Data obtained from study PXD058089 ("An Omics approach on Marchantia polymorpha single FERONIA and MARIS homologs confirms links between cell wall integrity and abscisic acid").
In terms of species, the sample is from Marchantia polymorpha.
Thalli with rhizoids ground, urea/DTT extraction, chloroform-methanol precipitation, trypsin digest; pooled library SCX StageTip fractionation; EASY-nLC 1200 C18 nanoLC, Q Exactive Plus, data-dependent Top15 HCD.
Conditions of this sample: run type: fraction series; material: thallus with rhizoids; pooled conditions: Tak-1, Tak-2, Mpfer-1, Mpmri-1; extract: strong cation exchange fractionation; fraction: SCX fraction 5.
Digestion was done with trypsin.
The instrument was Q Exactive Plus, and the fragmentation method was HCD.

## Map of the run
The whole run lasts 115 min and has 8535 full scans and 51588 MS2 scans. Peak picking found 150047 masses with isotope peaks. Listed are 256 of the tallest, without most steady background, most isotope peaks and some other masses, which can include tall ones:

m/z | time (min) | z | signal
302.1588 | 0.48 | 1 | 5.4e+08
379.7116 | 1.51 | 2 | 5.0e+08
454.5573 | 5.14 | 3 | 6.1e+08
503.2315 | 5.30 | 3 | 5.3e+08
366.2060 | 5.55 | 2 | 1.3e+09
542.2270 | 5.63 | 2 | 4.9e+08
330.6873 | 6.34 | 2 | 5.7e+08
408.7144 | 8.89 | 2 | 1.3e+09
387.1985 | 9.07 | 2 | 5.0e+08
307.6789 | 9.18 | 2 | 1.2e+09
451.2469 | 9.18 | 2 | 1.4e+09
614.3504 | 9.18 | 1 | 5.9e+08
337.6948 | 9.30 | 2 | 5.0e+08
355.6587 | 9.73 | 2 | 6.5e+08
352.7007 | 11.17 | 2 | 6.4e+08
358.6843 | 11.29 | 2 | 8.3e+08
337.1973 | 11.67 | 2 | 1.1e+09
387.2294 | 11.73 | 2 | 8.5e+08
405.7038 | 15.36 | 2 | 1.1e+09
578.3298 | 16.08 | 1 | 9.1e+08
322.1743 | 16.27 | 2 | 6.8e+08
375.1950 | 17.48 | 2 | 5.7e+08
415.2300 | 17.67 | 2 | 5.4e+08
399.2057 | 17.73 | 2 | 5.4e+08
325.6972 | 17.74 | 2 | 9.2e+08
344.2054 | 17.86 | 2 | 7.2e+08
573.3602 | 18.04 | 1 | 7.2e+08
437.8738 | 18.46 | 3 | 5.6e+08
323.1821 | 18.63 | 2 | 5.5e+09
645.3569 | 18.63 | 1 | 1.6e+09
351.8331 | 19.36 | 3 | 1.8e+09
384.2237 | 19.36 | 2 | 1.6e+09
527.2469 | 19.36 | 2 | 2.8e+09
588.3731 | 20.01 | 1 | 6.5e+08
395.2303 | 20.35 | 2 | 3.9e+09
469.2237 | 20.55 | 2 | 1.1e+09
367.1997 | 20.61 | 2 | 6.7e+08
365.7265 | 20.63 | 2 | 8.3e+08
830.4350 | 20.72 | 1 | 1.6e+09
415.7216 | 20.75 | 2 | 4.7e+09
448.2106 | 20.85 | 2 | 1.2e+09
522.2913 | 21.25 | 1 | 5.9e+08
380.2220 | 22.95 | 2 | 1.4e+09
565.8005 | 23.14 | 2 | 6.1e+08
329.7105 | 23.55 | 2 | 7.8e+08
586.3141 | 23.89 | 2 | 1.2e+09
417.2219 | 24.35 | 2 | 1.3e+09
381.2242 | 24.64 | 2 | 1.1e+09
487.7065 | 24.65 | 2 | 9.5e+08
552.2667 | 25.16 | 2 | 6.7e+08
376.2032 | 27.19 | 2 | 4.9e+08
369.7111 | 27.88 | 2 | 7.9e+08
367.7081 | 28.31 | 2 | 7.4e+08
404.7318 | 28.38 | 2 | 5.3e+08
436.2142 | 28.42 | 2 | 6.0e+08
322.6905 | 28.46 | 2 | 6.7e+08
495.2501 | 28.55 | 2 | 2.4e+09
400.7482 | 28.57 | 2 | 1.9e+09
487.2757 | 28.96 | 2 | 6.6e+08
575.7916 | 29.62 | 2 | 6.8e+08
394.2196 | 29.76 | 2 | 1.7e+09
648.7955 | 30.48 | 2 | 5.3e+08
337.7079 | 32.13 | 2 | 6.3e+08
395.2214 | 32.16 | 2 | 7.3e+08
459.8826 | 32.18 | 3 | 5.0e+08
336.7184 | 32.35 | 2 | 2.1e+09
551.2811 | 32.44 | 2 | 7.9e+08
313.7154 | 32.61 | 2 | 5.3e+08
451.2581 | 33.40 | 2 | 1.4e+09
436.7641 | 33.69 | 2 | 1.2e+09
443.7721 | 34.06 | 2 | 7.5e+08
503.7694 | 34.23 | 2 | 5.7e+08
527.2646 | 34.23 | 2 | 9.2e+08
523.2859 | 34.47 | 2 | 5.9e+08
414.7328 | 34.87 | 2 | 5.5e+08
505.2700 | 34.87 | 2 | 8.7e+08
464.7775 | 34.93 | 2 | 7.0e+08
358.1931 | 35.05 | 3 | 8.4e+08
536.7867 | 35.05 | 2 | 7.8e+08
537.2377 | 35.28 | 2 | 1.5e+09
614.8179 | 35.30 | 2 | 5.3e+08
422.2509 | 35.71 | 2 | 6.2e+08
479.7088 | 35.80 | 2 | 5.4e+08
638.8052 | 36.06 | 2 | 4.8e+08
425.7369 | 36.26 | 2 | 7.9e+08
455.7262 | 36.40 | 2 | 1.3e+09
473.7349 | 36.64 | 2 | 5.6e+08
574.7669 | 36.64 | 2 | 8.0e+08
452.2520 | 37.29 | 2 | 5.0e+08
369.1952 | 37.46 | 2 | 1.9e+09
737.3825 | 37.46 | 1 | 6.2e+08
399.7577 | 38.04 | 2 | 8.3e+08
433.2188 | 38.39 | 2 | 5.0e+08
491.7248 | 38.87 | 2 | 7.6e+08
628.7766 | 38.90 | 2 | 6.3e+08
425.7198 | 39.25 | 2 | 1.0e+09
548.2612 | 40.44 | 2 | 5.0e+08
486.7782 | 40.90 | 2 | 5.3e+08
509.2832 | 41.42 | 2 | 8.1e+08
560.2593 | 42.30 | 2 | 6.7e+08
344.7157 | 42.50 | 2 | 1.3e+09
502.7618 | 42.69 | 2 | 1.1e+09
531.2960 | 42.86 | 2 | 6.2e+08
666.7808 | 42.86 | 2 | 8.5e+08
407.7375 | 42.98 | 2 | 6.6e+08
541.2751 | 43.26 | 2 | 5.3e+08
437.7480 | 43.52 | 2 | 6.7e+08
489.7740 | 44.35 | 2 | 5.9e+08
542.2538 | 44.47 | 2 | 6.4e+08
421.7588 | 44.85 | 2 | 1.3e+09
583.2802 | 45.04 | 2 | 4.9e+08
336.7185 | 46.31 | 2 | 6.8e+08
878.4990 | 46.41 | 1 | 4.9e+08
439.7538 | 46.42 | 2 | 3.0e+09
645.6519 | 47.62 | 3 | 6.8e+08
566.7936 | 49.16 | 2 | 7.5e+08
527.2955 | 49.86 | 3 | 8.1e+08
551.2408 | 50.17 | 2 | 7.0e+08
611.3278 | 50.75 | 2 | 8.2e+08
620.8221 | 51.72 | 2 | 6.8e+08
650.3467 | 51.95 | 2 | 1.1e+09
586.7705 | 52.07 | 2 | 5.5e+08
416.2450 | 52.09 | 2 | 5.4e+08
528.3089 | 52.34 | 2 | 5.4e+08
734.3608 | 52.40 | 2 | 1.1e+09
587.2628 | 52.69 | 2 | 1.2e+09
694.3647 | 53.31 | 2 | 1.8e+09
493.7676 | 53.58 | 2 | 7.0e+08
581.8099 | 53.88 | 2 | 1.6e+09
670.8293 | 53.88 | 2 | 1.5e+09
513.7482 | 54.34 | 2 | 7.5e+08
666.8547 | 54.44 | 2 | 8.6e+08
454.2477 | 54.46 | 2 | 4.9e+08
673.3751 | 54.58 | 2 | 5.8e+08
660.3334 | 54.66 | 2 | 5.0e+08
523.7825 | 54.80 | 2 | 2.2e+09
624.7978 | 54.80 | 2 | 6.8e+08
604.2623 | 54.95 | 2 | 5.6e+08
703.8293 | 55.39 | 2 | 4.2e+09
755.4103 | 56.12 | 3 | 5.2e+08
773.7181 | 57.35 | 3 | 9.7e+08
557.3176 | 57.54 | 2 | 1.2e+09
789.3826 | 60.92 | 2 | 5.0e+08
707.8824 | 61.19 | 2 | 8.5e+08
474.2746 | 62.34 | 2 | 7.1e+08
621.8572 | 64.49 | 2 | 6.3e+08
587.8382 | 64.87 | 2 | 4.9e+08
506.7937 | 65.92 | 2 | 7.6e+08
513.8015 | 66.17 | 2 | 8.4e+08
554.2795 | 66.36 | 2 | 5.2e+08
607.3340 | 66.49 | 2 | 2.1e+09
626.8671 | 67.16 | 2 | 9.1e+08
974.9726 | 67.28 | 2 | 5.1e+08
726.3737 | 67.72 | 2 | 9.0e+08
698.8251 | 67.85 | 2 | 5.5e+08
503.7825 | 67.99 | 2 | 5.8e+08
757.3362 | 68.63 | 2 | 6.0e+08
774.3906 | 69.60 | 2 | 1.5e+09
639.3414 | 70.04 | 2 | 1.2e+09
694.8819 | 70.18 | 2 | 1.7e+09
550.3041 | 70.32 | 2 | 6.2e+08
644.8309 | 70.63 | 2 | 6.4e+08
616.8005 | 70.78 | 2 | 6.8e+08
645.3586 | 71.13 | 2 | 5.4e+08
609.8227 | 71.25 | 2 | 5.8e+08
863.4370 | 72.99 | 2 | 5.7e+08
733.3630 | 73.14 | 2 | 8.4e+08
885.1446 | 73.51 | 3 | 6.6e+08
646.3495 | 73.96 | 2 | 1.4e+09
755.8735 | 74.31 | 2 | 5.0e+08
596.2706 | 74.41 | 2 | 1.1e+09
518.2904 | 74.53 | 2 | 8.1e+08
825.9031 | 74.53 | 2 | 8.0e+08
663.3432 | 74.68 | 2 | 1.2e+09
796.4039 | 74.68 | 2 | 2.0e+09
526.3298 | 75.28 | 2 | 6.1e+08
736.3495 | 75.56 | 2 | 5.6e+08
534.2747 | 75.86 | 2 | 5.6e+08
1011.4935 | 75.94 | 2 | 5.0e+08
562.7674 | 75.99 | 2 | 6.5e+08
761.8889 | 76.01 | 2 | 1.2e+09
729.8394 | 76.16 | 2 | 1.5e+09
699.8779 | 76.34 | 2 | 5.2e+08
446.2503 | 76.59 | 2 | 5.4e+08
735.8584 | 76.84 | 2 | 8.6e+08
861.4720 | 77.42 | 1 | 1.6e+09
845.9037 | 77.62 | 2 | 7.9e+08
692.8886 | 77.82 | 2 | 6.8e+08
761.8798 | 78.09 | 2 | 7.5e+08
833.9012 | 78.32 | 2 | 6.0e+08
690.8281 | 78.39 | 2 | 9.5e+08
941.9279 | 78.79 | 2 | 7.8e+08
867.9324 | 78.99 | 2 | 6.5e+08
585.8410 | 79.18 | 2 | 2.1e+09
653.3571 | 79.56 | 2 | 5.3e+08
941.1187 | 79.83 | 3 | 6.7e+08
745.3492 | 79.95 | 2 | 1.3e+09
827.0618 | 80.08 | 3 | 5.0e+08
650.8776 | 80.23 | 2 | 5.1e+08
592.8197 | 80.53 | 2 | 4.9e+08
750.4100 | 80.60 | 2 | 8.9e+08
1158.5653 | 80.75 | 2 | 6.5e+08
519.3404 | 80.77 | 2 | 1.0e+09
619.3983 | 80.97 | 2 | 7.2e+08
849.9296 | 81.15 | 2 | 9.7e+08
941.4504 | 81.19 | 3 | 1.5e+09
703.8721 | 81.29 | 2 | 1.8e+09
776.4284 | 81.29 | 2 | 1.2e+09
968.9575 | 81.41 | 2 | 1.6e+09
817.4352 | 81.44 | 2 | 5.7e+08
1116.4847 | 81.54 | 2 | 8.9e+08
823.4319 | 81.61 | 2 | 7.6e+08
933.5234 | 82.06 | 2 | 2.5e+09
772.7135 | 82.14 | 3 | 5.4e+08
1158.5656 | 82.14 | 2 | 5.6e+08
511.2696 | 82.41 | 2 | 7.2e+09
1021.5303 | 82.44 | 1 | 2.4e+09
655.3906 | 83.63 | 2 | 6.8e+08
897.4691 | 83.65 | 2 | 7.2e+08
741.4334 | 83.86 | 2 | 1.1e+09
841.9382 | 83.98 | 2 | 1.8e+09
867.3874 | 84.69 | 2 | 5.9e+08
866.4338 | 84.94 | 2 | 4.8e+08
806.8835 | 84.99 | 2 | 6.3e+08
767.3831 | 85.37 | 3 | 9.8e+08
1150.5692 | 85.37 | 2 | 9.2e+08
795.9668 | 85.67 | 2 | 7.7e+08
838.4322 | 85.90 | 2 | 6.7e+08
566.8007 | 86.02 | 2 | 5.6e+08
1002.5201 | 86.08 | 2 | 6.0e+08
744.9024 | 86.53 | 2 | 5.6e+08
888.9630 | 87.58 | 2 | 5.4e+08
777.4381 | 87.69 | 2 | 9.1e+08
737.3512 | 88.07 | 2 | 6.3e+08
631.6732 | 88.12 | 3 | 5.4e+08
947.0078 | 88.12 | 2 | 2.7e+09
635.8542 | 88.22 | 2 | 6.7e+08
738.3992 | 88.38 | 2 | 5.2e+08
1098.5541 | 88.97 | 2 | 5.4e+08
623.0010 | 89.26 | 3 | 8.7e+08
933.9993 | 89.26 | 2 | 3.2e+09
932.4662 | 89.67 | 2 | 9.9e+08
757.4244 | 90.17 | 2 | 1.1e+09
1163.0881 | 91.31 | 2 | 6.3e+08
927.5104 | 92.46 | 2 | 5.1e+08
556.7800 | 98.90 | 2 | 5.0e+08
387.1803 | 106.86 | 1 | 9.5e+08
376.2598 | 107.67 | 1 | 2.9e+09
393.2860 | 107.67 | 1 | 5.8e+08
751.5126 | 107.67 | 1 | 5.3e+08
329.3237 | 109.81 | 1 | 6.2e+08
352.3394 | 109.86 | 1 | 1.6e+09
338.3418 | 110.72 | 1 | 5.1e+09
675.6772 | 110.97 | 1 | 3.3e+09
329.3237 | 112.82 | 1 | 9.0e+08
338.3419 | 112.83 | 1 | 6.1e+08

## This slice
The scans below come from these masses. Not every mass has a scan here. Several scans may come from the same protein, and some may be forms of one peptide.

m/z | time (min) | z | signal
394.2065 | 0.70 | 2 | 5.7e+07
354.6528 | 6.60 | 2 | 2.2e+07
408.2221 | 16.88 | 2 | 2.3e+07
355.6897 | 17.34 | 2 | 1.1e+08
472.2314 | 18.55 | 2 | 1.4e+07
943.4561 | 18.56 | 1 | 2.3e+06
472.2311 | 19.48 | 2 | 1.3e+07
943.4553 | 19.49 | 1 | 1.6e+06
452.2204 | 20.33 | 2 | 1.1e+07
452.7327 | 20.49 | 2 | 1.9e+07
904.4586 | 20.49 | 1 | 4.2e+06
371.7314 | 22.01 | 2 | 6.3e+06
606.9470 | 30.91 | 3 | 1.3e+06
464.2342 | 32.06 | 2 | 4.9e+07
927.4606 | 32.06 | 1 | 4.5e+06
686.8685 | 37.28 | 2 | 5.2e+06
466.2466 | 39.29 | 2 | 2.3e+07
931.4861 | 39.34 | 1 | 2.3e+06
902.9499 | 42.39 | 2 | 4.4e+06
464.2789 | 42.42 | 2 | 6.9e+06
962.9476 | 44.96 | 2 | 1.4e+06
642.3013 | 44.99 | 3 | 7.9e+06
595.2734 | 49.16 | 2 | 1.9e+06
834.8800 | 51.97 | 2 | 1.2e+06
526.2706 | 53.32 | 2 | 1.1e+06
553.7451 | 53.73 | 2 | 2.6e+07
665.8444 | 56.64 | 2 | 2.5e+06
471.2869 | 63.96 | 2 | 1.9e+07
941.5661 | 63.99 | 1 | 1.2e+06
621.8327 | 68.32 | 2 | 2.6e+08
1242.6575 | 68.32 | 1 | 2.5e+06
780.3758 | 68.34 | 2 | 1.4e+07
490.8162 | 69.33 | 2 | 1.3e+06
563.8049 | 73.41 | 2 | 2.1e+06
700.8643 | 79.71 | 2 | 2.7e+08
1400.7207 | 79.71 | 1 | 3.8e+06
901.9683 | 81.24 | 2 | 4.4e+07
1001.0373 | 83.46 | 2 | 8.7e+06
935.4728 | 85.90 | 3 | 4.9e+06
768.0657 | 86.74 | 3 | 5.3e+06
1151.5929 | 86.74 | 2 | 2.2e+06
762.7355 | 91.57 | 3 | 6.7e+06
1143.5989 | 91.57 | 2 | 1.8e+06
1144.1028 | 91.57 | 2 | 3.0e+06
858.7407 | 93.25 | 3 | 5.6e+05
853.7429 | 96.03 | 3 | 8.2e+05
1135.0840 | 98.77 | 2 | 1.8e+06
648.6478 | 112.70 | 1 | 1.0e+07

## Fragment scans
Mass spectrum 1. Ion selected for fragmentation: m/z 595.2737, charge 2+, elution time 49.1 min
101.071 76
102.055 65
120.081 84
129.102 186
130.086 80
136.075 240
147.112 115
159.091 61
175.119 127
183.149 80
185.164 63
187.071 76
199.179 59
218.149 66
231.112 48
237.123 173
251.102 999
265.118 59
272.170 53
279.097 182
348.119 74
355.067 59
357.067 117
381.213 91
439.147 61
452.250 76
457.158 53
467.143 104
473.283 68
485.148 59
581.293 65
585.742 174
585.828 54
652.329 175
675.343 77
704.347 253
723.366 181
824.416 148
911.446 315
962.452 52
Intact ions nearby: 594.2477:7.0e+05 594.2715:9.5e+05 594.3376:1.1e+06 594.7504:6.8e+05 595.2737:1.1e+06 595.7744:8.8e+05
Sequence: DYSTAAEAYAK (99%)
Fragment matches: a2 251.102; y9 911.446; imm Y 136.075; y1-H2O 129.102; b2 279.097; y7 723.366; y6 652.329; y8 824.416; y1 147.112; y3 381.213; y1-NH3 130.086; y4 452.250; b3-H2O 348.119; y2 218.149; imm E 102.055; y5 581.293

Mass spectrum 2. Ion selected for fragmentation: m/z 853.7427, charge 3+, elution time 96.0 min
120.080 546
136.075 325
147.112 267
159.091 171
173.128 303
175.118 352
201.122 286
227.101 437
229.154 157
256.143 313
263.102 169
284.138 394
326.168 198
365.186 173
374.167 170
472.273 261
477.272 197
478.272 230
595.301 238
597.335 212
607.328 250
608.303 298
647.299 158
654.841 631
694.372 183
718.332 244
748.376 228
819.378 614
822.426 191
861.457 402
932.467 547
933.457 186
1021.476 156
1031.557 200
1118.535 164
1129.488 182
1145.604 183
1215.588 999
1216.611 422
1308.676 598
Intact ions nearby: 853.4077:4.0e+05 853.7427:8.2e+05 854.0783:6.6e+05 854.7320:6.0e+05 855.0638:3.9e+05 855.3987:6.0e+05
Sequence: SLGDDMQGPVELTPWLTAEDLDR with an M+1 precursor (90%)
Fragment matches: y10 1215.588; y7 819.378; y8 932.467; y1 175.118; a2 173.128; y10²⁺ 608.303; b2 201.122; y6 718.332; PVE internal 326.168; b11 1129.488; imm W 159.091; y9 1118.535; y5 647.299

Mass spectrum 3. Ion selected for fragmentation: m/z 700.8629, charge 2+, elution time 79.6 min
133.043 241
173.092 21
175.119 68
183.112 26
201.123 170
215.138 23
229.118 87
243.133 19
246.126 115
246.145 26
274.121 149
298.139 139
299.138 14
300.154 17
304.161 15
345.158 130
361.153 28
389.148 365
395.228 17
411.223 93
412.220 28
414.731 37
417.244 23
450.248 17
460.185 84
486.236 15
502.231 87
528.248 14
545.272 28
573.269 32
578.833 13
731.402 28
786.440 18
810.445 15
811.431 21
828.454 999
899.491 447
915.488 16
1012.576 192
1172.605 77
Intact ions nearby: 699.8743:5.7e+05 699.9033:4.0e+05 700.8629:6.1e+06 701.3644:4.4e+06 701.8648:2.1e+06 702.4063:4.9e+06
Sequence: DIC(cam)LAPSNIIER (99%)
Fragment matches: y7 828.454; y8 899.491; b3 389.148; imm C(cam) 133.043; y9 1012.576; a2 201.123; IC(cam) internal 274.121; C(cam)LA internal 345.158; IC(cam)-CO internal 246.126; b2 229.118; b4 502.231; y10 1172.605; y1 175.119; y7²⁺ 414.731; b5 573.269; PSNI internal 412.220; a3 361.153; a5 545.272; y6 731.402; IE-CO internal 215.138; y3 417.244; y7-NH3 811.431; IE internal 243.133; y8²⁺ 450.248; y2 304.161; y7-H2O 810.445

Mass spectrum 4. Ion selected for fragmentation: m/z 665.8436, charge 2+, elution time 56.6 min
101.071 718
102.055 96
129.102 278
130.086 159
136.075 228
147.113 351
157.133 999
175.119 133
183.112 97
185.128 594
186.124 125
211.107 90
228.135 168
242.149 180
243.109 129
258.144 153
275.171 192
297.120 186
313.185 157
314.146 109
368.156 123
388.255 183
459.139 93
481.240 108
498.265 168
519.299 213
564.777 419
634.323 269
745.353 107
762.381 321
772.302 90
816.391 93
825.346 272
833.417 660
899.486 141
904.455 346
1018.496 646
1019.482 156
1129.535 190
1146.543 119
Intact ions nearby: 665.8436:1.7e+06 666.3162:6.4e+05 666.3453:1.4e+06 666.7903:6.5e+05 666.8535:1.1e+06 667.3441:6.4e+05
Sequence: ALQNAAQDMLQK (99%)
Fragment matches: a2 157.133; imm Q 101.071; y7 833.417; y9 1018.496; b2 185.128; y10-H2O²⁺ 564.777; y1 147.113; y8 904.455; y6 762.381; y1-H2O 129.102; y5 634.323; y4 519.299; y2 275.171; y10-NH3 1129.535; y3 388.255; LQ internal 242.149; b5 498.265; y1-NH3 130.086; b3 313.185; y2-NH3 258.144; QN internal 243.109; QNA internal 314.146; b5-NH3 481.240; y6-NH3 745.353; y7-NH3 816.391

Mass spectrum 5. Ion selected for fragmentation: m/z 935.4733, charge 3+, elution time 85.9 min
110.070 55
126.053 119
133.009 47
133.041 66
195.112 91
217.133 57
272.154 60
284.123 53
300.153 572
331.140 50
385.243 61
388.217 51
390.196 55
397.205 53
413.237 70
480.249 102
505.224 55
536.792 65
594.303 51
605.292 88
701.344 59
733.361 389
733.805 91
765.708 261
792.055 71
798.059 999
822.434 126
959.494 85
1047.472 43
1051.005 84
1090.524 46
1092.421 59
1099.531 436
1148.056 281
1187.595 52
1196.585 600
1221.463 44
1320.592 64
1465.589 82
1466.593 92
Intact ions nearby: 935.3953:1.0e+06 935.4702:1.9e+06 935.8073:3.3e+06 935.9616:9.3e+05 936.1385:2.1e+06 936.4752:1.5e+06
Sequence: ADLLPPPPTDGSLEVDDLHSYALSGPK (90%)
Fragment matches: y23²⁺ 1196.585; b3 300.153; y21²⁺ 1099.531; y22²⁺ 1148.056; y8 822.434; y9²⁺ 480.249; PP internal 195.112; PPPPTD internal 605.292; y9 959.494; y20²⁺ 1051.005; b4 413.237; y10²⁺ 536.792; a4 385.243; y13²⁺ 701.344; imm H 110.070; y11 1187.595; y11²⁺ 594.303; y4 388.217; y21-H2O²⁺ 1090.524

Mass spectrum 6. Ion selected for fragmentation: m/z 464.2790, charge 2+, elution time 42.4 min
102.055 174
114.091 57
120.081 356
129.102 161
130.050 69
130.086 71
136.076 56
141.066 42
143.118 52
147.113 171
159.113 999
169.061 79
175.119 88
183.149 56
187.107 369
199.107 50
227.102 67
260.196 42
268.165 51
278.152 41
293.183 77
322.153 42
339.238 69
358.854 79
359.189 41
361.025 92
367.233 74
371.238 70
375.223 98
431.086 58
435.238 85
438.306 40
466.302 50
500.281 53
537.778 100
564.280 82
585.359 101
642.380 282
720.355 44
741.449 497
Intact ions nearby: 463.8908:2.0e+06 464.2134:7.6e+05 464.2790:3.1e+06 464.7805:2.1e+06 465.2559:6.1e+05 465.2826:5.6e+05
Sequence: SVVGPIVEK (99%)
Fragment matches: a2 159.113; y7 741.449; b2 187.107; y6 642.380; imm E 102.055; y1 147.113; y1-H2O 129.102; y5 585.359; y3 375.223; y5²⁺ 293.183; VGPI internal 367.233; y1-NH3 130.086; b3-H2O 268.165

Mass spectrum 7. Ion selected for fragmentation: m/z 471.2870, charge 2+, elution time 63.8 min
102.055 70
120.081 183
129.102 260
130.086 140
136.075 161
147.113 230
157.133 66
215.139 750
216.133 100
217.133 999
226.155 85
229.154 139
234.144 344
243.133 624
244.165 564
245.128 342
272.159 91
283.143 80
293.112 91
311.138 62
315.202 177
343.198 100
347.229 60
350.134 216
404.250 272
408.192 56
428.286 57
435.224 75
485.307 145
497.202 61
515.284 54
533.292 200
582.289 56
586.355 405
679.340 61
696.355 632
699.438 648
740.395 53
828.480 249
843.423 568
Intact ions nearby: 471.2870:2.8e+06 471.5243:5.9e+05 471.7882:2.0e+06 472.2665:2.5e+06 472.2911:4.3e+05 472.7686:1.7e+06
Sequence: LEITGLAPK (99%)
Fragment matches: a2 215.139; y7 699.438; b2 243.133; y2 244.165; y6 586.355; y1-H2O 129.102; y8 828.480; y1 147.113; y3 315.202; y5 485.307; y1-NH3 130.086; TGLA internal 343.198; ITG internal 272.159; y2-H2O 226.155; imm E 102.055; y4 428.286

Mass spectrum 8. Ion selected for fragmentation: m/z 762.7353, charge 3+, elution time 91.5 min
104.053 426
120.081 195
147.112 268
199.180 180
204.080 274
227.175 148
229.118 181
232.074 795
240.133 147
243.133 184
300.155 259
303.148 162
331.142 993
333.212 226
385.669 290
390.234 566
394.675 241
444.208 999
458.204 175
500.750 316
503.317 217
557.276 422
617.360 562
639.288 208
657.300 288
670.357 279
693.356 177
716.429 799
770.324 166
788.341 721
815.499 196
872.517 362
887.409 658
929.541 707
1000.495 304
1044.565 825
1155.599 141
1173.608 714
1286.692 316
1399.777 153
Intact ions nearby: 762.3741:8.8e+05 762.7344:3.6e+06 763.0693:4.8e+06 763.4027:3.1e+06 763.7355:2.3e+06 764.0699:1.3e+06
Sequence: C(cam)AVPAASMVLLEDGGVVNIGSVK (99%)
Fragment matches: b3 331.142; y11 1044.565; y7 716.429; b2 232.074; b8 788.341; y12 1173.608; y10 929.541; b9 887.409; y4 390.234; y6 617.360; imm M 104.053; PAASMV internal 557.276; y9 872.517; y13 1286.692; b10 1000.495; b7 657.300; a2 204.080; y1 147.112; y3 333.212; y5 503.317; b7-H2O 639.288; y8 815.499; LE internal 243.133; LL-CO internal 199.180; PAASM internal 458.204; b8-H2O 770.324; a3 303.148; y14 1399.777; LL internal 227.175; PAA internal 240.133; y12-H2O 1155.599

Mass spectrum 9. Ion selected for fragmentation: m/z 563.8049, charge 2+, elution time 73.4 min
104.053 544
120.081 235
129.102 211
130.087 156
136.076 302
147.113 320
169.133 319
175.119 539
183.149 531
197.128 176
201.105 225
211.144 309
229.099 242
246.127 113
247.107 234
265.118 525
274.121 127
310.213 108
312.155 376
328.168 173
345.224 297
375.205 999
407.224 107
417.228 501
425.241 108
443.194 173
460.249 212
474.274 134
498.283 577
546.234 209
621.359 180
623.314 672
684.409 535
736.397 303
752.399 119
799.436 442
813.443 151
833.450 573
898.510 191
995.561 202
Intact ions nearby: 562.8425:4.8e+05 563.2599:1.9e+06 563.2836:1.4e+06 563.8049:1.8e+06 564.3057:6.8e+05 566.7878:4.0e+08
Sequence: MPVDPIVPMK (99%)
Fragment matches: y3 375.205; y9²⁺ 498.283; imm M 104.053; y6 684.409; PI-CO internal 183.149; y7 799.436; PVD internal 312.155; y1 147.113; PV-CO internal 169.133; PI internal 211.144; b2 229.099; a2 201.105; y1-H2O 129.102; y9 995.561; y8 898.510; PVDPIV internal 621.359; PV internal 197.128; b4 443.194; b3 328.168; y1-NH3 130.087; y4 474.274; b7 752.399; PIV internal 310.213; VDPI internal 425.241

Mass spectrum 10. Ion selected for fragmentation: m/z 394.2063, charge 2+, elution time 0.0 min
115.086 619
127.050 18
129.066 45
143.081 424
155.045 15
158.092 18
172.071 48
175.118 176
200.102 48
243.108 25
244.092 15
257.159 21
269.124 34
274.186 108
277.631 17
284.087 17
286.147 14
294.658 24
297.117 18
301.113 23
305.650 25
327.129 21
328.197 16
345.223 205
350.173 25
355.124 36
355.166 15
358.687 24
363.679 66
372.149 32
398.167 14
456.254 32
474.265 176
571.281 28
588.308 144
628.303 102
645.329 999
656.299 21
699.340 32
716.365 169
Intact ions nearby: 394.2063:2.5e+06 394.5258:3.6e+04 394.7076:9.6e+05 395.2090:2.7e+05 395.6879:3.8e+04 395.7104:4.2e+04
Sequence: AAGNEAVR (99%)
Fragment matches: y6 645.329; a2 115.086; b2 143.081; y3 345.223; y1 175.118; y4 474.265; y7 716.365; y5 588.308; y2 274.186; y6-NH3 628.303; b3 200.102; GN internal 172.071; AG internal 129.066; AGNE internal 372.149; y7-NH3 699.340; y4-H2O 456.254; y5-NH3 571.281; y7-NH3²⁺ 350.173; AGN internal 243.108; y5²⁺ 294.658; y7²⁺ 358.687; GNE internal 301.113; y2-NH3 257.159; y1-NH3 158.092; b4-NH3 297.117; y3-NH3 328.197; NE internal 244.092; y5-NH3²⁺ 286.147

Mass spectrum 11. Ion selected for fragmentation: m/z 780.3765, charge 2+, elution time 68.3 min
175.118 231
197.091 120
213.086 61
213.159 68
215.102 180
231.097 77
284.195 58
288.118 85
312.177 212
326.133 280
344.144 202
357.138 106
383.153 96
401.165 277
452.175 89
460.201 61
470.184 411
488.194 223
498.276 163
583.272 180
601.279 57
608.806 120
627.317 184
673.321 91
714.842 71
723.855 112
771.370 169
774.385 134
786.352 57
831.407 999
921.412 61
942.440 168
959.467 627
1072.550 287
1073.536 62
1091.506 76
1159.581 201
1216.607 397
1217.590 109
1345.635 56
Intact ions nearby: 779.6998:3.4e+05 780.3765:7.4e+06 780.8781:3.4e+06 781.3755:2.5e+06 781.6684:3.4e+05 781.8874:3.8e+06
Sequence: (ac)-ATEGSLQGFESVHR (99%)
Fragment matches: y7 831.407; y8 959.467; b5-H2O 470.184; y11 1216.607; y9 1072.550; b3-H2O 326.133; b4 401.165; y1 175.118; b5 488.194; y2 312.177; b3 344.144; y10 1159.581; y5 627.317; b6-H2O 583.272; b2 215.102; precursor-H2O²⁺ 771.370; y8-NH3 942.440; y4 498.276; y6 774.385; b2-H2O 197.091; y11²⁺ 608.806; y13²⁺ 723.855; b4-H2O 383.153; y12²⁺ 673.321; TEG internal 288.118; TE internal 231.097; y13-H2O²⁺ 714.842; TE-H2O internal 213.086; a5 460.201; b6 601.279; b8 786.352; y12 1345.635

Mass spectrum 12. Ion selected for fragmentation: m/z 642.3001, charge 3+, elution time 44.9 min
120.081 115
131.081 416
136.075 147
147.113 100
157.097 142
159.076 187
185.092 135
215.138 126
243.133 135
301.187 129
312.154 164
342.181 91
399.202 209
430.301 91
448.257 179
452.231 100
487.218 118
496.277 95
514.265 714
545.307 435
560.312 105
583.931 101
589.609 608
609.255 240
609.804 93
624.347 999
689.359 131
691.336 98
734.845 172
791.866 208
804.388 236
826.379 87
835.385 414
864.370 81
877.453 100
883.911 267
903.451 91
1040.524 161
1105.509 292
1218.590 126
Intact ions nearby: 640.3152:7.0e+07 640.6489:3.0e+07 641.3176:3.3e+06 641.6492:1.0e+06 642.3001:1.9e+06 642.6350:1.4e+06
Sequence: SAPSNSYISDVDEQREK (99%)
Fragment matches: y15³⁺ 589.609; a2 131.081; y14²⁺ 835.385; y9 1105.509; y15²⁺ 883.911; y6 804.388; y13²⁺ 791.866; b2 159.076; y12²⁺ 734.845; imm Y 136.075; y5 689.359; y10 1218.590; y4 560.312; y1 147.113; y7²⁺ 452.231; y11²⁺ 691.336; y10²⁺ 609.804; y7 903.451; y14-H2O²⁺ 826.379

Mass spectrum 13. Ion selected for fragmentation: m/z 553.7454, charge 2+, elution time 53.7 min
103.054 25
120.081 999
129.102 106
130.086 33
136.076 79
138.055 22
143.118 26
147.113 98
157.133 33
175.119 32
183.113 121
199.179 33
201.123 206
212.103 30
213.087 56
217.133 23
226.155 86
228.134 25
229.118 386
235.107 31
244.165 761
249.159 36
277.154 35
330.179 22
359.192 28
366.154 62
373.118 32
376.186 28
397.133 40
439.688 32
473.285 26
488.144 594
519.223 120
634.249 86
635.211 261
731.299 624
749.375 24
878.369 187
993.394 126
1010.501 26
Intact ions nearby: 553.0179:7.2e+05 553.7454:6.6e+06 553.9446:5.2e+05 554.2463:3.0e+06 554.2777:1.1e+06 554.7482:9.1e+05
Sequence: LDFPDC(cam)DPK (99%)
Fragment matches: imm F 120.081; y2 244.165; y6 731.299; PDC(cam)D internal 488.144; b2 229.118; a2 201.123; y7 878.369; y8 993.394; y4 519.223; y1-H2O 129.102; y1 147.113; y2-H2O 226.155; y5 634.249; y6²⁺ 366.154; PD internal 213.087; y1-NH3 130.086; PDC(cam) internal 373.118; y7²⁺ 439.688; y3 359.192; b3 376.186

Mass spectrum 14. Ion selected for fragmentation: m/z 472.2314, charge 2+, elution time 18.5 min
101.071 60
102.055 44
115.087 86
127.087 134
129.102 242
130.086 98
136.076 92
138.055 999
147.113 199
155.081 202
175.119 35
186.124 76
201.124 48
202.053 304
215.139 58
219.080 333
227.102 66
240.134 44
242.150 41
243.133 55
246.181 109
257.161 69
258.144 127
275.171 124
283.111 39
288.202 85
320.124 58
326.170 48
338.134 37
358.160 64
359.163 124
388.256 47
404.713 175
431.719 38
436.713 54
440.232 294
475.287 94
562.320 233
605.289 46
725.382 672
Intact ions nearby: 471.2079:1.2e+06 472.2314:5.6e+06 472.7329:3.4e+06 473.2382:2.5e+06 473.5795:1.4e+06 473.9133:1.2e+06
Sequence: AM(ox)YSSLQK (99%)
Fragment matches: y6 725.382; b2 219.080; precursor-CH4SO²⁺ 440.232; y1-H2O 129.102; y5 562.320; b2-CH4SO 155.081; y1 147.113; y7-CH4SO²⁺ 404.713; y2-NH3 258.144; y2 275.171; y1-NH3 130.086; y4 475.287; imm Y 136.076; y2-H2O 257.161; imm Q 101.071; YSS-H2O internal 320.124; y7²⁺ 436.713; y3 388.256; b6-CH4SO 605.289; YSS internal 338.134

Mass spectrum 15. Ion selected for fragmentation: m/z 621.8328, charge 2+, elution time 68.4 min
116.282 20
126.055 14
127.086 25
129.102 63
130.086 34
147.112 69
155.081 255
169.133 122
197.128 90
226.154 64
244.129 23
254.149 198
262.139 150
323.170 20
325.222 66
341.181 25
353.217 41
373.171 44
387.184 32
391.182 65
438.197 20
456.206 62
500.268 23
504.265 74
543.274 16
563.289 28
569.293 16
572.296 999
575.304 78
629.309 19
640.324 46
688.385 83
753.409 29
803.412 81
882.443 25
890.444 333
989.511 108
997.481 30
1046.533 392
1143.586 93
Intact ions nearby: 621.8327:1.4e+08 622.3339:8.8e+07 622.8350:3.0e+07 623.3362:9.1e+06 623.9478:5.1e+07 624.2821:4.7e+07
Sequence: VPGVSDLALEDK (99%)
Fragment matches: y11²⁺ 572.296; y10 1046.533; y8 890.444; PG internal 155.081; b3 254.149; y2 262.139; a2 169.133; y9 989.511; y11 1143.586; b2 197.128; y6 688.385; y7 803.412; y5 575.304; y4 504.265; y1 147.112; a4 325.222; y3 391.182; a3 226.154; y1-H2O 129.102; PGVSD internal 456.206; y3-H2O 373.171; b4 353.217; y1-NH3 130.086; SDLA internal 387.184; y11-H2O²⁺ 563.289; PGVS internal 341.181; PG-CO internal 127.086; y2-H2O 244.129; PGVSDL internal 569.293

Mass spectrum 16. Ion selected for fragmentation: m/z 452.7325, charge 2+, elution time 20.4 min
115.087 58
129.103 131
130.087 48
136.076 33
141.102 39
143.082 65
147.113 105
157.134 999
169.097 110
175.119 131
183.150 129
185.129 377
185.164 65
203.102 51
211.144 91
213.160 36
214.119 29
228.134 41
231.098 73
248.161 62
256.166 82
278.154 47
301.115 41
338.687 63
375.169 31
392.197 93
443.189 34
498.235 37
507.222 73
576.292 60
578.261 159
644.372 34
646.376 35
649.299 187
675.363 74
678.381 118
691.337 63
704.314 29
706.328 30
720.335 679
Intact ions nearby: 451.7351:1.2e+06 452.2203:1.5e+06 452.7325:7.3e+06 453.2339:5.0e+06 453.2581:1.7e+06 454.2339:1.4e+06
Sequence: AIAAADNMK (99%)
Fragment matches: a2 157.134; y7 720.335; b2 185.129; y6 649.299; y5 578.261; y1-H2O 129.103; y1 147.113; y3 392.197; b3 256.166; y4 507.222; AA internal 143.082; AA-CO internal 115.087; y1-NH3 130.087; y2 278.154; ADN internal 301.115; y3-NH3 375.169; AAA internal 214.119

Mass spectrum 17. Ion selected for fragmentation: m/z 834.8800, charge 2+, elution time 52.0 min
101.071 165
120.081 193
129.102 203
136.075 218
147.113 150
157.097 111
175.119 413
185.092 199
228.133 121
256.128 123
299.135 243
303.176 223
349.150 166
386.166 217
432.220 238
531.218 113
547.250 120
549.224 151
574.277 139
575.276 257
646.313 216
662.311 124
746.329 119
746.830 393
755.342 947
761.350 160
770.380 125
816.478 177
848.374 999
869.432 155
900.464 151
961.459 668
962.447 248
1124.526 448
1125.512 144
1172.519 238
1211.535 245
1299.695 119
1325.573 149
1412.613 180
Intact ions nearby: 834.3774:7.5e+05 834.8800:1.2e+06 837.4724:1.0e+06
Sequence: SAPSNSYISDVDEQR with an M+1 precursor (99%)
Fragment matches: y7 848.374; y13²⁺ 755.342; y8 961.459; y9 1124.526; y1 175.119; y13-NH3²⁺ 746.830; y10 1211.535; PSN internal 299.135; y3 432.220; y2 303.176; imm Y 136.075; PSNS internal 386.166; y5 646.313; PS internal 185.092; y12 1412.613; imm Q 101.071; y6 761.350; y11 1325.573; PSNSYI internal 662.311; b3 256.128; a3 228.133; y4 547.250; y13-H2O²⁺ 746.329; PS-CO internal 157.097

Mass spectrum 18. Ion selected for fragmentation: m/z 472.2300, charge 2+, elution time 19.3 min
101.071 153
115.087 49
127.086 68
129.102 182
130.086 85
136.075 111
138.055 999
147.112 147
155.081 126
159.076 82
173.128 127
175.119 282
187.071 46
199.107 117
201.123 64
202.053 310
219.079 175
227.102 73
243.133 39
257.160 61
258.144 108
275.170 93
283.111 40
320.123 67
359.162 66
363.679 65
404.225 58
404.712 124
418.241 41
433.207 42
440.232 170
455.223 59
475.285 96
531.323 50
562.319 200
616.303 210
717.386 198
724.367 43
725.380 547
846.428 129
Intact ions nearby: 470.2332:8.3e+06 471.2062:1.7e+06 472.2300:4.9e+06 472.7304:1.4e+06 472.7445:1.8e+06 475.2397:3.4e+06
The same precursor as scan 14. Recurring here: scan 14's b2, y1, y2, y4, y5 and y6.
Sequence: AM(ox)YSSLQK (99%)
Fragment matches: y6 725.380; y5 562.319; y1-H2O 129.102; b2 219.079; precursor-CH4SO²⁺ 440.232; imm Q 101.071; y1 147.112; b2-CH4SO 155.081; imm Y 136.075; y2-NH3 258.144; y4 475.285; y2 275.170; y1-NH3 130.086; y2-H2O 257.160

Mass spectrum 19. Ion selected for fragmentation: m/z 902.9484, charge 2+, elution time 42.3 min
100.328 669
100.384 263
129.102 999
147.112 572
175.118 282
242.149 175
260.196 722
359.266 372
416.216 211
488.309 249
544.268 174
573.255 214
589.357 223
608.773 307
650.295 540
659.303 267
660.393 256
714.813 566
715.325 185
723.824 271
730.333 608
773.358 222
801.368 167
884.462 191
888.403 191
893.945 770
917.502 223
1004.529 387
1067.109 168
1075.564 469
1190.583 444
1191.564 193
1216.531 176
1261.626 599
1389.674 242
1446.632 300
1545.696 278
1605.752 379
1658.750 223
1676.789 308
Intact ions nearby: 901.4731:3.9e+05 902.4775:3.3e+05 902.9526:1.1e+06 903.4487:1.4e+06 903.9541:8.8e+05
Sequence: no peptide assigned

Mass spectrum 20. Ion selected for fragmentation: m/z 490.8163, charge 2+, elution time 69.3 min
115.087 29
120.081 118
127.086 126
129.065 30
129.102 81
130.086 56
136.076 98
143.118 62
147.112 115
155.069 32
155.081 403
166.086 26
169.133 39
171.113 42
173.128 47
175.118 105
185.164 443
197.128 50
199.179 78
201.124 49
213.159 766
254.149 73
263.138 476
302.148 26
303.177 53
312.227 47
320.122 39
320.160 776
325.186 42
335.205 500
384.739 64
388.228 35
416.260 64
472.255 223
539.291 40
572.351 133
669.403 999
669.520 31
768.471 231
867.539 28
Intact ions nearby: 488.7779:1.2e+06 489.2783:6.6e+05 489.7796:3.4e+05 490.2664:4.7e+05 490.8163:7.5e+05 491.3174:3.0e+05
Sequence: IVVPGVIGAR (99%)
Fragment matches: y7 669.403; b2 213.159; y7²⁺ 335.205; a2 185.164; PG internal 155.081; y8 768.471; y6 572.351; PG-CO internal 127.086; y1 175.118; VPG internal 254.149; y8²⁺ 384.739; y4 416.260; IG-CO internal 143.118; y3 303.177; VP internal 197.128; b3 312.227; IG internal 171.113; VP-CO internal 169.133; GA internal 129.065; y9 867.539

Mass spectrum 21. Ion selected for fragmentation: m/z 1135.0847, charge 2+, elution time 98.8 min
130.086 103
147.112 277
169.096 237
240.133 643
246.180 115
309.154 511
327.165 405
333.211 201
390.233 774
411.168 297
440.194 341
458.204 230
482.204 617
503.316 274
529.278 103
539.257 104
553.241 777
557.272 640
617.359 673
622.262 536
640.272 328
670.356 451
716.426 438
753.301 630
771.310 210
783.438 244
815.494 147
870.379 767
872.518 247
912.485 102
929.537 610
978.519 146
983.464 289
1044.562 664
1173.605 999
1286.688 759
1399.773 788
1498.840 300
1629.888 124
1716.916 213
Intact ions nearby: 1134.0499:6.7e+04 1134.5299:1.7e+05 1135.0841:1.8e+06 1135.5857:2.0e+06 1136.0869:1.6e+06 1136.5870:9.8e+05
Compared with scan 8, this peptide measures about 17.03 Da lighter. The peaks in common include scan 8's y7, y8, y9, y10, y11, y12, y13 and y14. Moved by the same mass: that scan's b7 to 640.272, b8 to 771.310, b9 to 870.379, b10 to 983.464.
Sequence: C(pyrocam)AVPAASMVLLEDGGVVNIGSVK (70%); or anything else (30%)
Fragment matches: y12 1173.605; y14 1399.773; b6 553.241; y4 390.233; b9 870.379; y13 1286.688; y6 617.359; y11 1044.562; PAA internal 240.133; PAASMV internal 557.272; b8-H2O 753.301; b5 482.204; y10 929.537; b7-H2O 622.262; y7 716.426; PAAS internal 327.165; b7 640.272; y15 1498.840; b4 411.168; b10 983.464; y1 147.112; y5 503.316; y9 872.518; PA internal 169.096; PAASM internal 458.204; y17 1716.916; b8 771.310; y3 333.211; y8 815.494; y20²⁺ 978.519; y16 1629.888; y2 246.180; y1-NH3 130.086

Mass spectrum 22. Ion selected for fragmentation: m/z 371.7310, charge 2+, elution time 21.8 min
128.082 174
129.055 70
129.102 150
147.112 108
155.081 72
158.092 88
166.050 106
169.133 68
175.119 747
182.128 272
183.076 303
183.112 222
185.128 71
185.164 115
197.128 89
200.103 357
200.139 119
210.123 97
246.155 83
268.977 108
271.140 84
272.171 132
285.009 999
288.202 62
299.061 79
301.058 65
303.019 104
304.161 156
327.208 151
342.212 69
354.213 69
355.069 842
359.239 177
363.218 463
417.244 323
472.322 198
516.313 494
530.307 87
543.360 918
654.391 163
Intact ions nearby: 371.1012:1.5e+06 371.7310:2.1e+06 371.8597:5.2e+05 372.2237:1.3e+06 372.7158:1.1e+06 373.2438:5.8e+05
Sequence: AQAILAR (99%)
Fragment matches: y5 543.360; y1 175.119; precursor-NH3²⁺ 363.218; b2 200.103; b2-NH3 183.076; y4 472.322; y3 359.239; y6-NH3 654.391; y1-NH3 158.092; b3 271.140; y2 246.155; AI internal 185.128; y3-NH3 342.212

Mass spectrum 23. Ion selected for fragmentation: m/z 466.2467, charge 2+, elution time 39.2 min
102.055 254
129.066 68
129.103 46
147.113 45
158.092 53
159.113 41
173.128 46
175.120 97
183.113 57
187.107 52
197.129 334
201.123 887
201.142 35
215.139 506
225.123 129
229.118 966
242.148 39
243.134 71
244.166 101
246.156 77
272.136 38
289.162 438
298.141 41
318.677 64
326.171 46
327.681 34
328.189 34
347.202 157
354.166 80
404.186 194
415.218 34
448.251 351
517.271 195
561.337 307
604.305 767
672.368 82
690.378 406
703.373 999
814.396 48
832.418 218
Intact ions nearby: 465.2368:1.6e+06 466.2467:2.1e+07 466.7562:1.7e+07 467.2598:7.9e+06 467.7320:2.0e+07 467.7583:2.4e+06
Sequence: VEVSLDGGR (99%)
Fragment matches: y7 703.373; b2 229.118; a2 201.123; y6 604.305; y3 289.162; imm E 102.055; y8 832.418; y5 517.271; y4 404.186; y1 175.120; y1-NH3 158.092; VS internal 187.107; y8-H2O 814.396; VS-CO internal 159.113; y3-NH3 272.136; b4 415.218; b3 328.189

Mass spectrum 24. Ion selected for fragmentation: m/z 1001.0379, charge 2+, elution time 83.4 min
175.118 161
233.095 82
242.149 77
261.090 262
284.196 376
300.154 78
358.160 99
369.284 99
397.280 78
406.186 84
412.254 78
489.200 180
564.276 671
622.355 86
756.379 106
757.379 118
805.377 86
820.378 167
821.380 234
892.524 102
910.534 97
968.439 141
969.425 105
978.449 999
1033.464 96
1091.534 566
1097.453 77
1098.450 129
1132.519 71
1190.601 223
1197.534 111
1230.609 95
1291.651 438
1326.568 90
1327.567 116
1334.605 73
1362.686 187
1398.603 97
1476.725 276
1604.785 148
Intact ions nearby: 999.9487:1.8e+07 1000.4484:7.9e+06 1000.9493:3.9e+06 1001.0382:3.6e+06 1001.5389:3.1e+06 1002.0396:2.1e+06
Sequence: IGLIQNATVLPTTDPYER (99%)
Fragment matches: y8 978.449; y4 564.276; y9 1091.534; y11 1291.651; b3 284.196; y13 1476.725; y10 1190.601; y12 1362.686; y1 175.118; y14 1604.785; b9-H2O 892.524; a4 369.284; b9 910.534; b6-NH3 622.355; b4 397.280; GLIQ internal 412.254; PTT internal 300.154; IQ internal 242.149

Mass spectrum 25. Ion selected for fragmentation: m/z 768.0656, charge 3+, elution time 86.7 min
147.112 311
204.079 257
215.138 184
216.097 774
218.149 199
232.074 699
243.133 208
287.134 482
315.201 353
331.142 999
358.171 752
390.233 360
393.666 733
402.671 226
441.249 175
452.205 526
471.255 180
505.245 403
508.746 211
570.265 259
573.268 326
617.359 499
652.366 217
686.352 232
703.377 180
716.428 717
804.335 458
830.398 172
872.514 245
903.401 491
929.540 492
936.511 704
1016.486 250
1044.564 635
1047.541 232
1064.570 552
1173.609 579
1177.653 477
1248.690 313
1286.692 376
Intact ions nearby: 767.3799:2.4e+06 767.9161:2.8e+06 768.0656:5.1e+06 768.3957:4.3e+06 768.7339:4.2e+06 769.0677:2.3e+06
Relative to scan 8, this peptide measures about 15.99 Da heavier. The peaks in common include that scan's y4, y6, y7, y9, y10, y11, y12 and y13. Shifted by that mass: that scan's b8 to 804.335, b9 to 903.401, b10 to 1016.486.
Sequence: C(cam)AVPAASM(ox)VLLEDGGVVNIGSVK (99%)
Fragment matches: b3 331.142; y7 716.428; b2 232.074; y11 1044.564; y12 1173.609; y6 617.359; y10 929.540; b9 903.401; b8 804.335; y13 1286.692; y4 390.233; y3-H2O 315.201; PAASM(ox)V internal 573.268; y1 147.112; b6 570.265; a2 204.079; b10 1016.486; y9 872.514; LE internal 243.133; LE-CO internal 215.138
Probable second peptide in the scan: NTAALQGNITFSVAK/2 at m/z 767.92, with b2 216.097; y2 218.149; b3 287.134; b4 358.171; b5 471.255; y6 652.366; y9 936.511; y10 1064.570; y11 1177.653; y12 1248.690

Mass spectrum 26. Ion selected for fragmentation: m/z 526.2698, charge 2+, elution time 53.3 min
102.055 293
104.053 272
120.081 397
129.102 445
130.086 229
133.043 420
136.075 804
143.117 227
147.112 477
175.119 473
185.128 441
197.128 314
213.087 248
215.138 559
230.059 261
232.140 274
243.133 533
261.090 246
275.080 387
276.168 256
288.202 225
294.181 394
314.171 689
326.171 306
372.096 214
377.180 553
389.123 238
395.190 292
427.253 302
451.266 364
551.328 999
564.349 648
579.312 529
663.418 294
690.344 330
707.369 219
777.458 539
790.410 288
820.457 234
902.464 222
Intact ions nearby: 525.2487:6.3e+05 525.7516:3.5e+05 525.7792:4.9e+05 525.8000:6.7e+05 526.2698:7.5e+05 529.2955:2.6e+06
Sequence: C(cam)NNVLYLR (99%)
Fragment matches: imm Y 136.075; y4 564.349; y6 777.458; y1 175.119; a1 133.043; b2 275.080; y3 451.266; y5 663.418; b3 389.123; y2 288.202; b3-NH3 372.096

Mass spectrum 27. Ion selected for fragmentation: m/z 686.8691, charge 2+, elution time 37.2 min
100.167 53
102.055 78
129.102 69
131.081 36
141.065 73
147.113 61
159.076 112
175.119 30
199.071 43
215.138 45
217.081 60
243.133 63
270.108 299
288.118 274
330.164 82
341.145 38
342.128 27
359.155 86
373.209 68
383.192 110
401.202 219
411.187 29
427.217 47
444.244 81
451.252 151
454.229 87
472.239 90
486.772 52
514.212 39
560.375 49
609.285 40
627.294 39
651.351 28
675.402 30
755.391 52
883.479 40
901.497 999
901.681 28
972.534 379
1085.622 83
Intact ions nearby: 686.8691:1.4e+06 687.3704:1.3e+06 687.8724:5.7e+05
Sequence: ASELAPEDATLKK (99%)
Fragment matches: y8 901.497; y9 972.534; b3-H2O 270.108; b3 288.118; b4 401.202; y8²⁺ 451.252; b2 159.076; b4-H2O 383.192; b5 472.239; b5-H2O 454.229; y10 1085.622; SEL internal 330.164; a5 444.244; imm E 102.055; b2-H2O 141.065; y1-H2O 129.102; a4 373.209; EL internal 243.133; y1 147.113; SE internal 217.081; y9²⁺ 486.772; y5 560.375; TL internal 215.138; SE-H2O internal 199.071; y8-H2O 883.479; PEDAT internal 514.212; PEDATL internal 627.294; a2 131.081; y6 675.402; y12²⁺ 651.351; PED internal 342.128

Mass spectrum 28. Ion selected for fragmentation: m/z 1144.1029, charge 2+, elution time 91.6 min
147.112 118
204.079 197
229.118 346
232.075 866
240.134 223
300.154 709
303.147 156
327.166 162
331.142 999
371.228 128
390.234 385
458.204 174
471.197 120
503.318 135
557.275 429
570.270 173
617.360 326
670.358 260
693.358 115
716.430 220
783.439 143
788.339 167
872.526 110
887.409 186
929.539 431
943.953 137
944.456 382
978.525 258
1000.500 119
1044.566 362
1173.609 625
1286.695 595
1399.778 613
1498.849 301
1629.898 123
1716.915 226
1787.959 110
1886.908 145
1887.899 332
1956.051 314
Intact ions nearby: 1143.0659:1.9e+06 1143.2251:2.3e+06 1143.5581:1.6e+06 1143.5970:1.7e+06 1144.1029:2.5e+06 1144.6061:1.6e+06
Sequence: C(cam)AVPAASMVLLEDGGVVNIGSVK with an M+1 precursor (99%)
Fragment matches: b3 331.142; b2 232.075; y12 1173.609; y14 1399.778; y13 1286.695; y10 929.539; PAASMV internal 557.275; y4 390.234; y11 1044.566; y6 617.360; y20 1956.051; y15 1498.849; y20²⁺ 978.525; y17 1716.915; PAA internal 240.134; y7 716.430; a2 204.079; b9 887.409; PAASM internal 458.204; b6 570.270; b8 788.339; PAAS internal 327.166; a3 303.147; y5 503.318; y16 1629.898; b10 1000.500; y1 147.112; y9 872.526; y18 1787.959

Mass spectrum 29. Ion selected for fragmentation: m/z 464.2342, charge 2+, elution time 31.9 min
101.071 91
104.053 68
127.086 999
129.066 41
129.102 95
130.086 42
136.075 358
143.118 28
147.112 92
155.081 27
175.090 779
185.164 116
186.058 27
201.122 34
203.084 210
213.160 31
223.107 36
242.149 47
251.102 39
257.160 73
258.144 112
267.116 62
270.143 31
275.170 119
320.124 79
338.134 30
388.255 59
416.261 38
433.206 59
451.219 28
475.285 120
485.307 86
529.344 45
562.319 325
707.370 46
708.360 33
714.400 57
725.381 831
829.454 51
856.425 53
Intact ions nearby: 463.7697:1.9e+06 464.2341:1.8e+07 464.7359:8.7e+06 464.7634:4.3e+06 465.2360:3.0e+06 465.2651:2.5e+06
Compared with scan 18, this peptide measures about 15.99 Da lighter. The peaks in common include scan 18's y1, y2, y4, y5 and y6. Moved by the same mass: scan 18's b2 to 203.084.
Sequence: AMYSSLQK (99%)
Fragment matches: y6 725.381; a2 175.090; imm Y 136.075; y5 562.319; b2 203.084; y4 475.285; y2 275.170; y2-NH3 258.144; y1-H2O 129.102; y1 147.112; imm Q 101.071; YSS-H2O internal 320.124; y2-H2O 257.160; imm M 104.053; y3 388.255; y7 856.425; LQ internal 242.149; y6-H2O 707.370; y1-NH3 130.086; YS internal 251.102; YS-CO internal 223.107; SL internal 201.122; y6-NH3 708.360; YSS internal 338.134; YSSL internal 451.219

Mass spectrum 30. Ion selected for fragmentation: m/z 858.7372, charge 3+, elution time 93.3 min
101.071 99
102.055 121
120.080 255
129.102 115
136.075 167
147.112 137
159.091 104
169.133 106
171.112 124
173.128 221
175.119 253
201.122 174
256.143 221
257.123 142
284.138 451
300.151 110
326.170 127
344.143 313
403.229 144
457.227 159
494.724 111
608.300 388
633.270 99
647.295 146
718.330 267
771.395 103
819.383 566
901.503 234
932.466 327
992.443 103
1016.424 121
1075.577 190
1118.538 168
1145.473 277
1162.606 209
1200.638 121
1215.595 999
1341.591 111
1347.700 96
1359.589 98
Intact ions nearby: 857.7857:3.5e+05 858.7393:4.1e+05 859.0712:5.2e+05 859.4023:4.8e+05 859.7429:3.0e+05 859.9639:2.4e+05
Sequence: SLGDDM(ox)QGPVELTPWLTAEDLDR (99%)
Fragment matches: y10 1215.595; y7 819.383; PW internal 284.138; y10²⁺ 608.300; y8 932.466; DLD internal 344.143; b11 1145.473; y6 718.330; y1 175.119; PW-CO internal 256.143; a2 173.128; b2 201.122; y9 1118.538; y5 647.295; y3 403.229; PVE internal 326.170; LG internal 171.112; imm E 102.055; b10 1016.424; b13-H2O 1341.591; imm W 159.091; imm Q 101.071; b13 1359.589

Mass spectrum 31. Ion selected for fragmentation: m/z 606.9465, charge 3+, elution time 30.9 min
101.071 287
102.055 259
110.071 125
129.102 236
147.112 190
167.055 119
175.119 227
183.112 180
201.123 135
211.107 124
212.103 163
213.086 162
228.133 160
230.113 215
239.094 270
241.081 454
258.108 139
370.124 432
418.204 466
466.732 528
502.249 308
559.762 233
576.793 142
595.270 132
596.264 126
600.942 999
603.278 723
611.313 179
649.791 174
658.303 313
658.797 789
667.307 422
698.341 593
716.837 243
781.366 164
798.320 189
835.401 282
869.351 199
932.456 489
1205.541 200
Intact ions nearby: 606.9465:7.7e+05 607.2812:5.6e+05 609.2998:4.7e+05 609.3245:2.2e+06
Sequence: QEEVQSDAPHSYTTAR (99%)
Fragment matches: precursor-H2O³⁺ 600.942; y12-NH3²⁺ 658.797; y11²⁺ 603.278; y6 698.341; y8²⁺ 466.732; y8 932.456; y7²⁺ 418.204; b2-NH3 241.081; b3-NH3 370.124; y12²⁺ 667.307; y12-H2O²⁺ 658.303; y9²⁺ 502.249; a1 101.071; y7 835.401; imm E 102.055; y13²⁺ 716.837; y10²⁺ 559.762; y1 175.119; a2 230.113; y11 1205.541; b8-H2O 869.351; b7-H2O 798.320; y5 611.313; y14²⁺ 781.366; VQ internal 228.133; b2 258.108; b5-H2O 596.264; imm H 110.071

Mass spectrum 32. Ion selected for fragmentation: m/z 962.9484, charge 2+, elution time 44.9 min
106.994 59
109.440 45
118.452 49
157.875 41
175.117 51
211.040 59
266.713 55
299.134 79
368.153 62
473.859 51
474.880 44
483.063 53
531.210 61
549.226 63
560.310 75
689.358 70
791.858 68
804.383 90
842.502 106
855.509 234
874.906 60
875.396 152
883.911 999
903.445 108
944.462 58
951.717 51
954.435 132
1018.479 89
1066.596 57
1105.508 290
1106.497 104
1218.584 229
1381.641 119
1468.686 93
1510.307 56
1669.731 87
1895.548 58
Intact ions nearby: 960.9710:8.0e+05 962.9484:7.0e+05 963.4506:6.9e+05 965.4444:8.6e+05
The same neutral mass as scan 12, at another charge and at about the same time. Shared peaks include that scan's y4, y5, y6, y7, y9, y10, y13²⁺ and y15²⁺.
Sequence: SAPSNSYISDVDEQREK (99%)
Fragment matches: y15²⁺ 883.911; y9 1105.508; y10 1218.584; y15-NH3²⁺ 875.396; precursor-NH3²⁺ 954.435; y11 1381.641; y7 903.445; y12 1468.686; y6 804.383; y8 1018.479; PSN internal 299.134; y4 560.310; y5 689.358; y13²⁺ 791.858; PSNSY internal 549.226; y15-H2O²⁺ 874.906

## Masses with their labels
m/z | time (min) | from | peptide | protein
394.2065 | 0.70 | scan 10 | AAGNEAVR | Metallo-beta-lactamase domain-containing protein (A0A176VJW4)
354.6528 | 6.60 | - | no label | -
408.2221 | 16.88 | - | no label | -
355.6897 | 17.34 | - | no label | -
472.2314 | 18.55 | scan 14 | AM(ox)YSSLQK | Metallo-beta-lactamase domain-containing protein (A0A176VJW4)
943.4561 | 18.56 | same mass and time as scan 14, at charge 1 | AM(ox)YSSLQK | Metallo-beta-lactamase domain-containing protein (A0A176VJW4)
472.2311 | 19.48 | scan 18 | AM(ox)YSSLQK | Metallo-beta-lactamase domain-containing protein (A0A176VJW4)
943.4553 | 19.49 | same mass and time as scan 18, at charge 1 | AM(ox)YSSLQK | Metallo-beta-lactamase domain-containing protein (A0A176VJW4)
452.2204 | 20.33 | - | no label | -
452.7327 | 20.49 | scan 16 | AIAAADNMK | Metallo-beta-lactamase domain-containing protein (A0A176VJW4)
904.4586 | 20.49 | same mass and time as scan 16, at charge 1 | AIAAADNMK | Metallo-beta-lactamase domain-containing protein (A0A176VJW4)
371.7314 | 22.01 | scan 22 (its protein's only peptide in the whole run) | AQAILAR | Maf-like protein (A0AAF6BYP5) (rests on one peptide)
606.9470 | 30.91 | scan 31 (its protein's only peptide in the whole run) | QEEVQSDAPHSYTTAR | MCM7 (rests on one peptide)
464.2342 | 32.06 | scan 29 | AMYSSLQK | Metallo-beta-lactamase domain-containing protein (A0A176VJW4)
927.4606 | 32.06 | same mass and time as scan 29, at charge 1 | AMYSSLQK | Metallo-beta-lactamase domain-containing protein (A0A176VJW4)
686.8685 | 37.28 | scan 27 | ASELAPEDATLKK | Metallo-beta-lactamase domain-containing protein (A0A176VJW4)
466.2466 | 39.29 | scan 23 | VEVSLDGGR | Sulfite oxidase (A0AAF6B1D1)
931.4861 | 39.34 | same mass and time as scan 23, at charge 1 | VEVSLDGGR | Sulfite oxidase (A0AAF6B1D1)
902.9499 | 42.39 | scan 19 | no label | -
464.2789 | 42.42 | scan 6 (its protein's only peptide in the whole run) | SVVGPIVEK | Uncharacterized protein (A0A176W679) (rests on one peptide)
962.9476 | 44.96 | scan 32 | SAPSNSYISDVDEQREK | Sulfite oxidase (A0AAF6B1D1)
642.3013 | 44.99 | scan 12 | SAPSNSYISDVDEQREK | Sulfite oxidase (A0AAF6B1D1)
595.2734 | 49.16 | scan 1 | DYSTAAEAYAK | Metallo-beta-lactamase domain-containing protein (A0A176VJW4)
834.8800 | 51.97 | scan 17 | SAPSNSYISDVDEQR with an M+1 precursor | Sulfite oxidase (A0AAF6B1D1)
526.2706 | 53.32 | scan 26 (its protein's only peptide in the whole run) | C(cam)NNVLYLR | Sm protein F (A0A176VZF1) (rests on one peptide)
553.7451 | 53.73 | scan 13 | LDFPDC(cam)DPK | Metallo-beta-lactamase domain-containing protein (A0A176VJW4)
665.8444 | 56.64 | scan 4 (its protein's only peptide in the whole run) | ALQNAAQDMLQK | Thiaminase-2/PQQC domain-containing protein (A0A176WMY6) (rests on one peptide)
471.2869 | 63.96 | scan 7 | LEITGLAPK | Sulfite oxidase (A0AAF6B1D1)
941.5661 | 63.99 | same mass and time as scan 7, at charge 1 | LEITGLAPK | Sulfite oxidase (A0AAF6B1D1)
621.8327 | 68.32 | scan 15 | VPGVSDLALEDK | Metallo-beta-lactamase domain-containing protein (A0A176VJW4)
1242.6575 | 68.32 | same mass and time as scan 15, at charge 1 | VPGVSDLALEDK | Metallo-beta-lactamase domain-containing protein (A0A176VJW4)
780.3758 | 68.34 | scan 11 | (ac)-ATEGSLQGFESVHR | Beta-ureidopropionase (A0A176WLG1)
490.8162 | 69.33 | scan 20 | IVVPGVIGAR | Sulfite oxidase (A0AAF6B1D1)
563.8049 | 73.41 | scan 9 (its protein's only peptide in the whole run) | MPVDPIVPMK | Uncharacterized protein (A0A176WTN7) (rests on one peptide)
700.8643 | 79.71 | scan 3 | DIC(cam)LAPSNIIER | Metallo-beta-lactamase domain-containing protein (A0A176VJW4)
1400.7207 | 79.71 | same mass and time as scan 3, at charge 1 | DIC(cam)LAPSNIIER | Metallo-beta-lactamase domain-containing protein (A0A176VJW4)
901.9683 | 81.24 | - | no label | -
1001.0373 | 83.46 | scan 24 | IGLIQNATVLPTTDPYER | Beta-ureidopropionase (A0A176WLG1)
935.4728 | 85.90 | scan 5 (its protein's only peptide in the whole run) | ADLLPPPPTDGSLEVDDLHSYALSGPK | OBG-type G domain-containing protein (A0A176WB12) (rests on one peptide)
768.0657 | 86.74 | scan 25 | C(cam)AVPAASM(ox)VLLEDGGVVNIGSVK | Metallo-beta-lactamase domain-containing protein (A0A176VJW4)
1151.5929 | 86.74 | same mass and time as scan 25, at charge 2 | C(cam)AVPAASM(ox)VLLEDGGVVNIGSVK | Metallo-beta-lactamase domain-containing protein (A0A176VJW4)
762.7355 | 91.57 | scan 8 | C(cam)AVPAASMVLLEDGGVVNIGSVK | Metallo-beta-lactamase domain-containing protein (A0A176VJW4)
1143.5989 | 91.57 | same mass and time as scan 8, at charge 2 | C(cam)AVPAASMVLLEDGGVVNIGSVK | Metallo-beta-lactamase domain-containing protein (A0A176VJW4)
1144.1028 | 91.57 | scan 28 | C(cam)AVPAASMVLLEDGGVVNIGSVK with an M+1 precursor | Metallo-beta-lactamase domain-containing protein (A0A176VJW4)
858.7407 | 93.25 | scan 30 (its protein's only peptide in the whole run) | SLGDDM(ox)QGPVELTPWLTAEDLDR | soluble epoxide hydrolase (A0A176VGS5) (rests on one peptide)
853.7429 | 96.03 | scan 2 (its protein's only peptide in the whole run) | SLGDDMQGPVELTPWLTAEDLDR with an M+1 precursor | soluble epoxide hydrolase (A0A176VGS5) (rests on one peptide)
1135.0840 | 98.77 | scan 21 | C(pyrocam)AVPAASMVLLEDGGVVNIGSVK (uncertain) | Metallo-beta-lactamase domain-containing protein (A0A176VJW4), if the peptide is right
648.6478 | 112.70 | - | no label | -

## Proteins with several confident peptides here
- Scans 1, 3, 8, 10, 13, 14, 15, 16, 18, 25, 27, 28 and 29: 9 peptides of Metallo-beta-lactamase domain-containing protein (AXG93_3960s1260, A0A176VJW4). These scans cover residues 6-13, 90-113, 135-146, 184-192, 221-232, 249-271 and 311-327 of its 375 residues. Scan 21 may belong here too.
- Scans 7, 12, 17, 20, 23 and 32: 5 peptides of Sulfite oxidase (Mp_3g16210, A0AAF6B1D1). These scans cover residues 67-75, 208-217, 302-310 and 323-339 of its 403 residues.
- Scans 11 and 24: 2 peptides of Beta-ureidopropionase (AXG93_3037s1020, A0A176WLG1). These scans cover residues 2-15 and 90-107 of its 436 residues.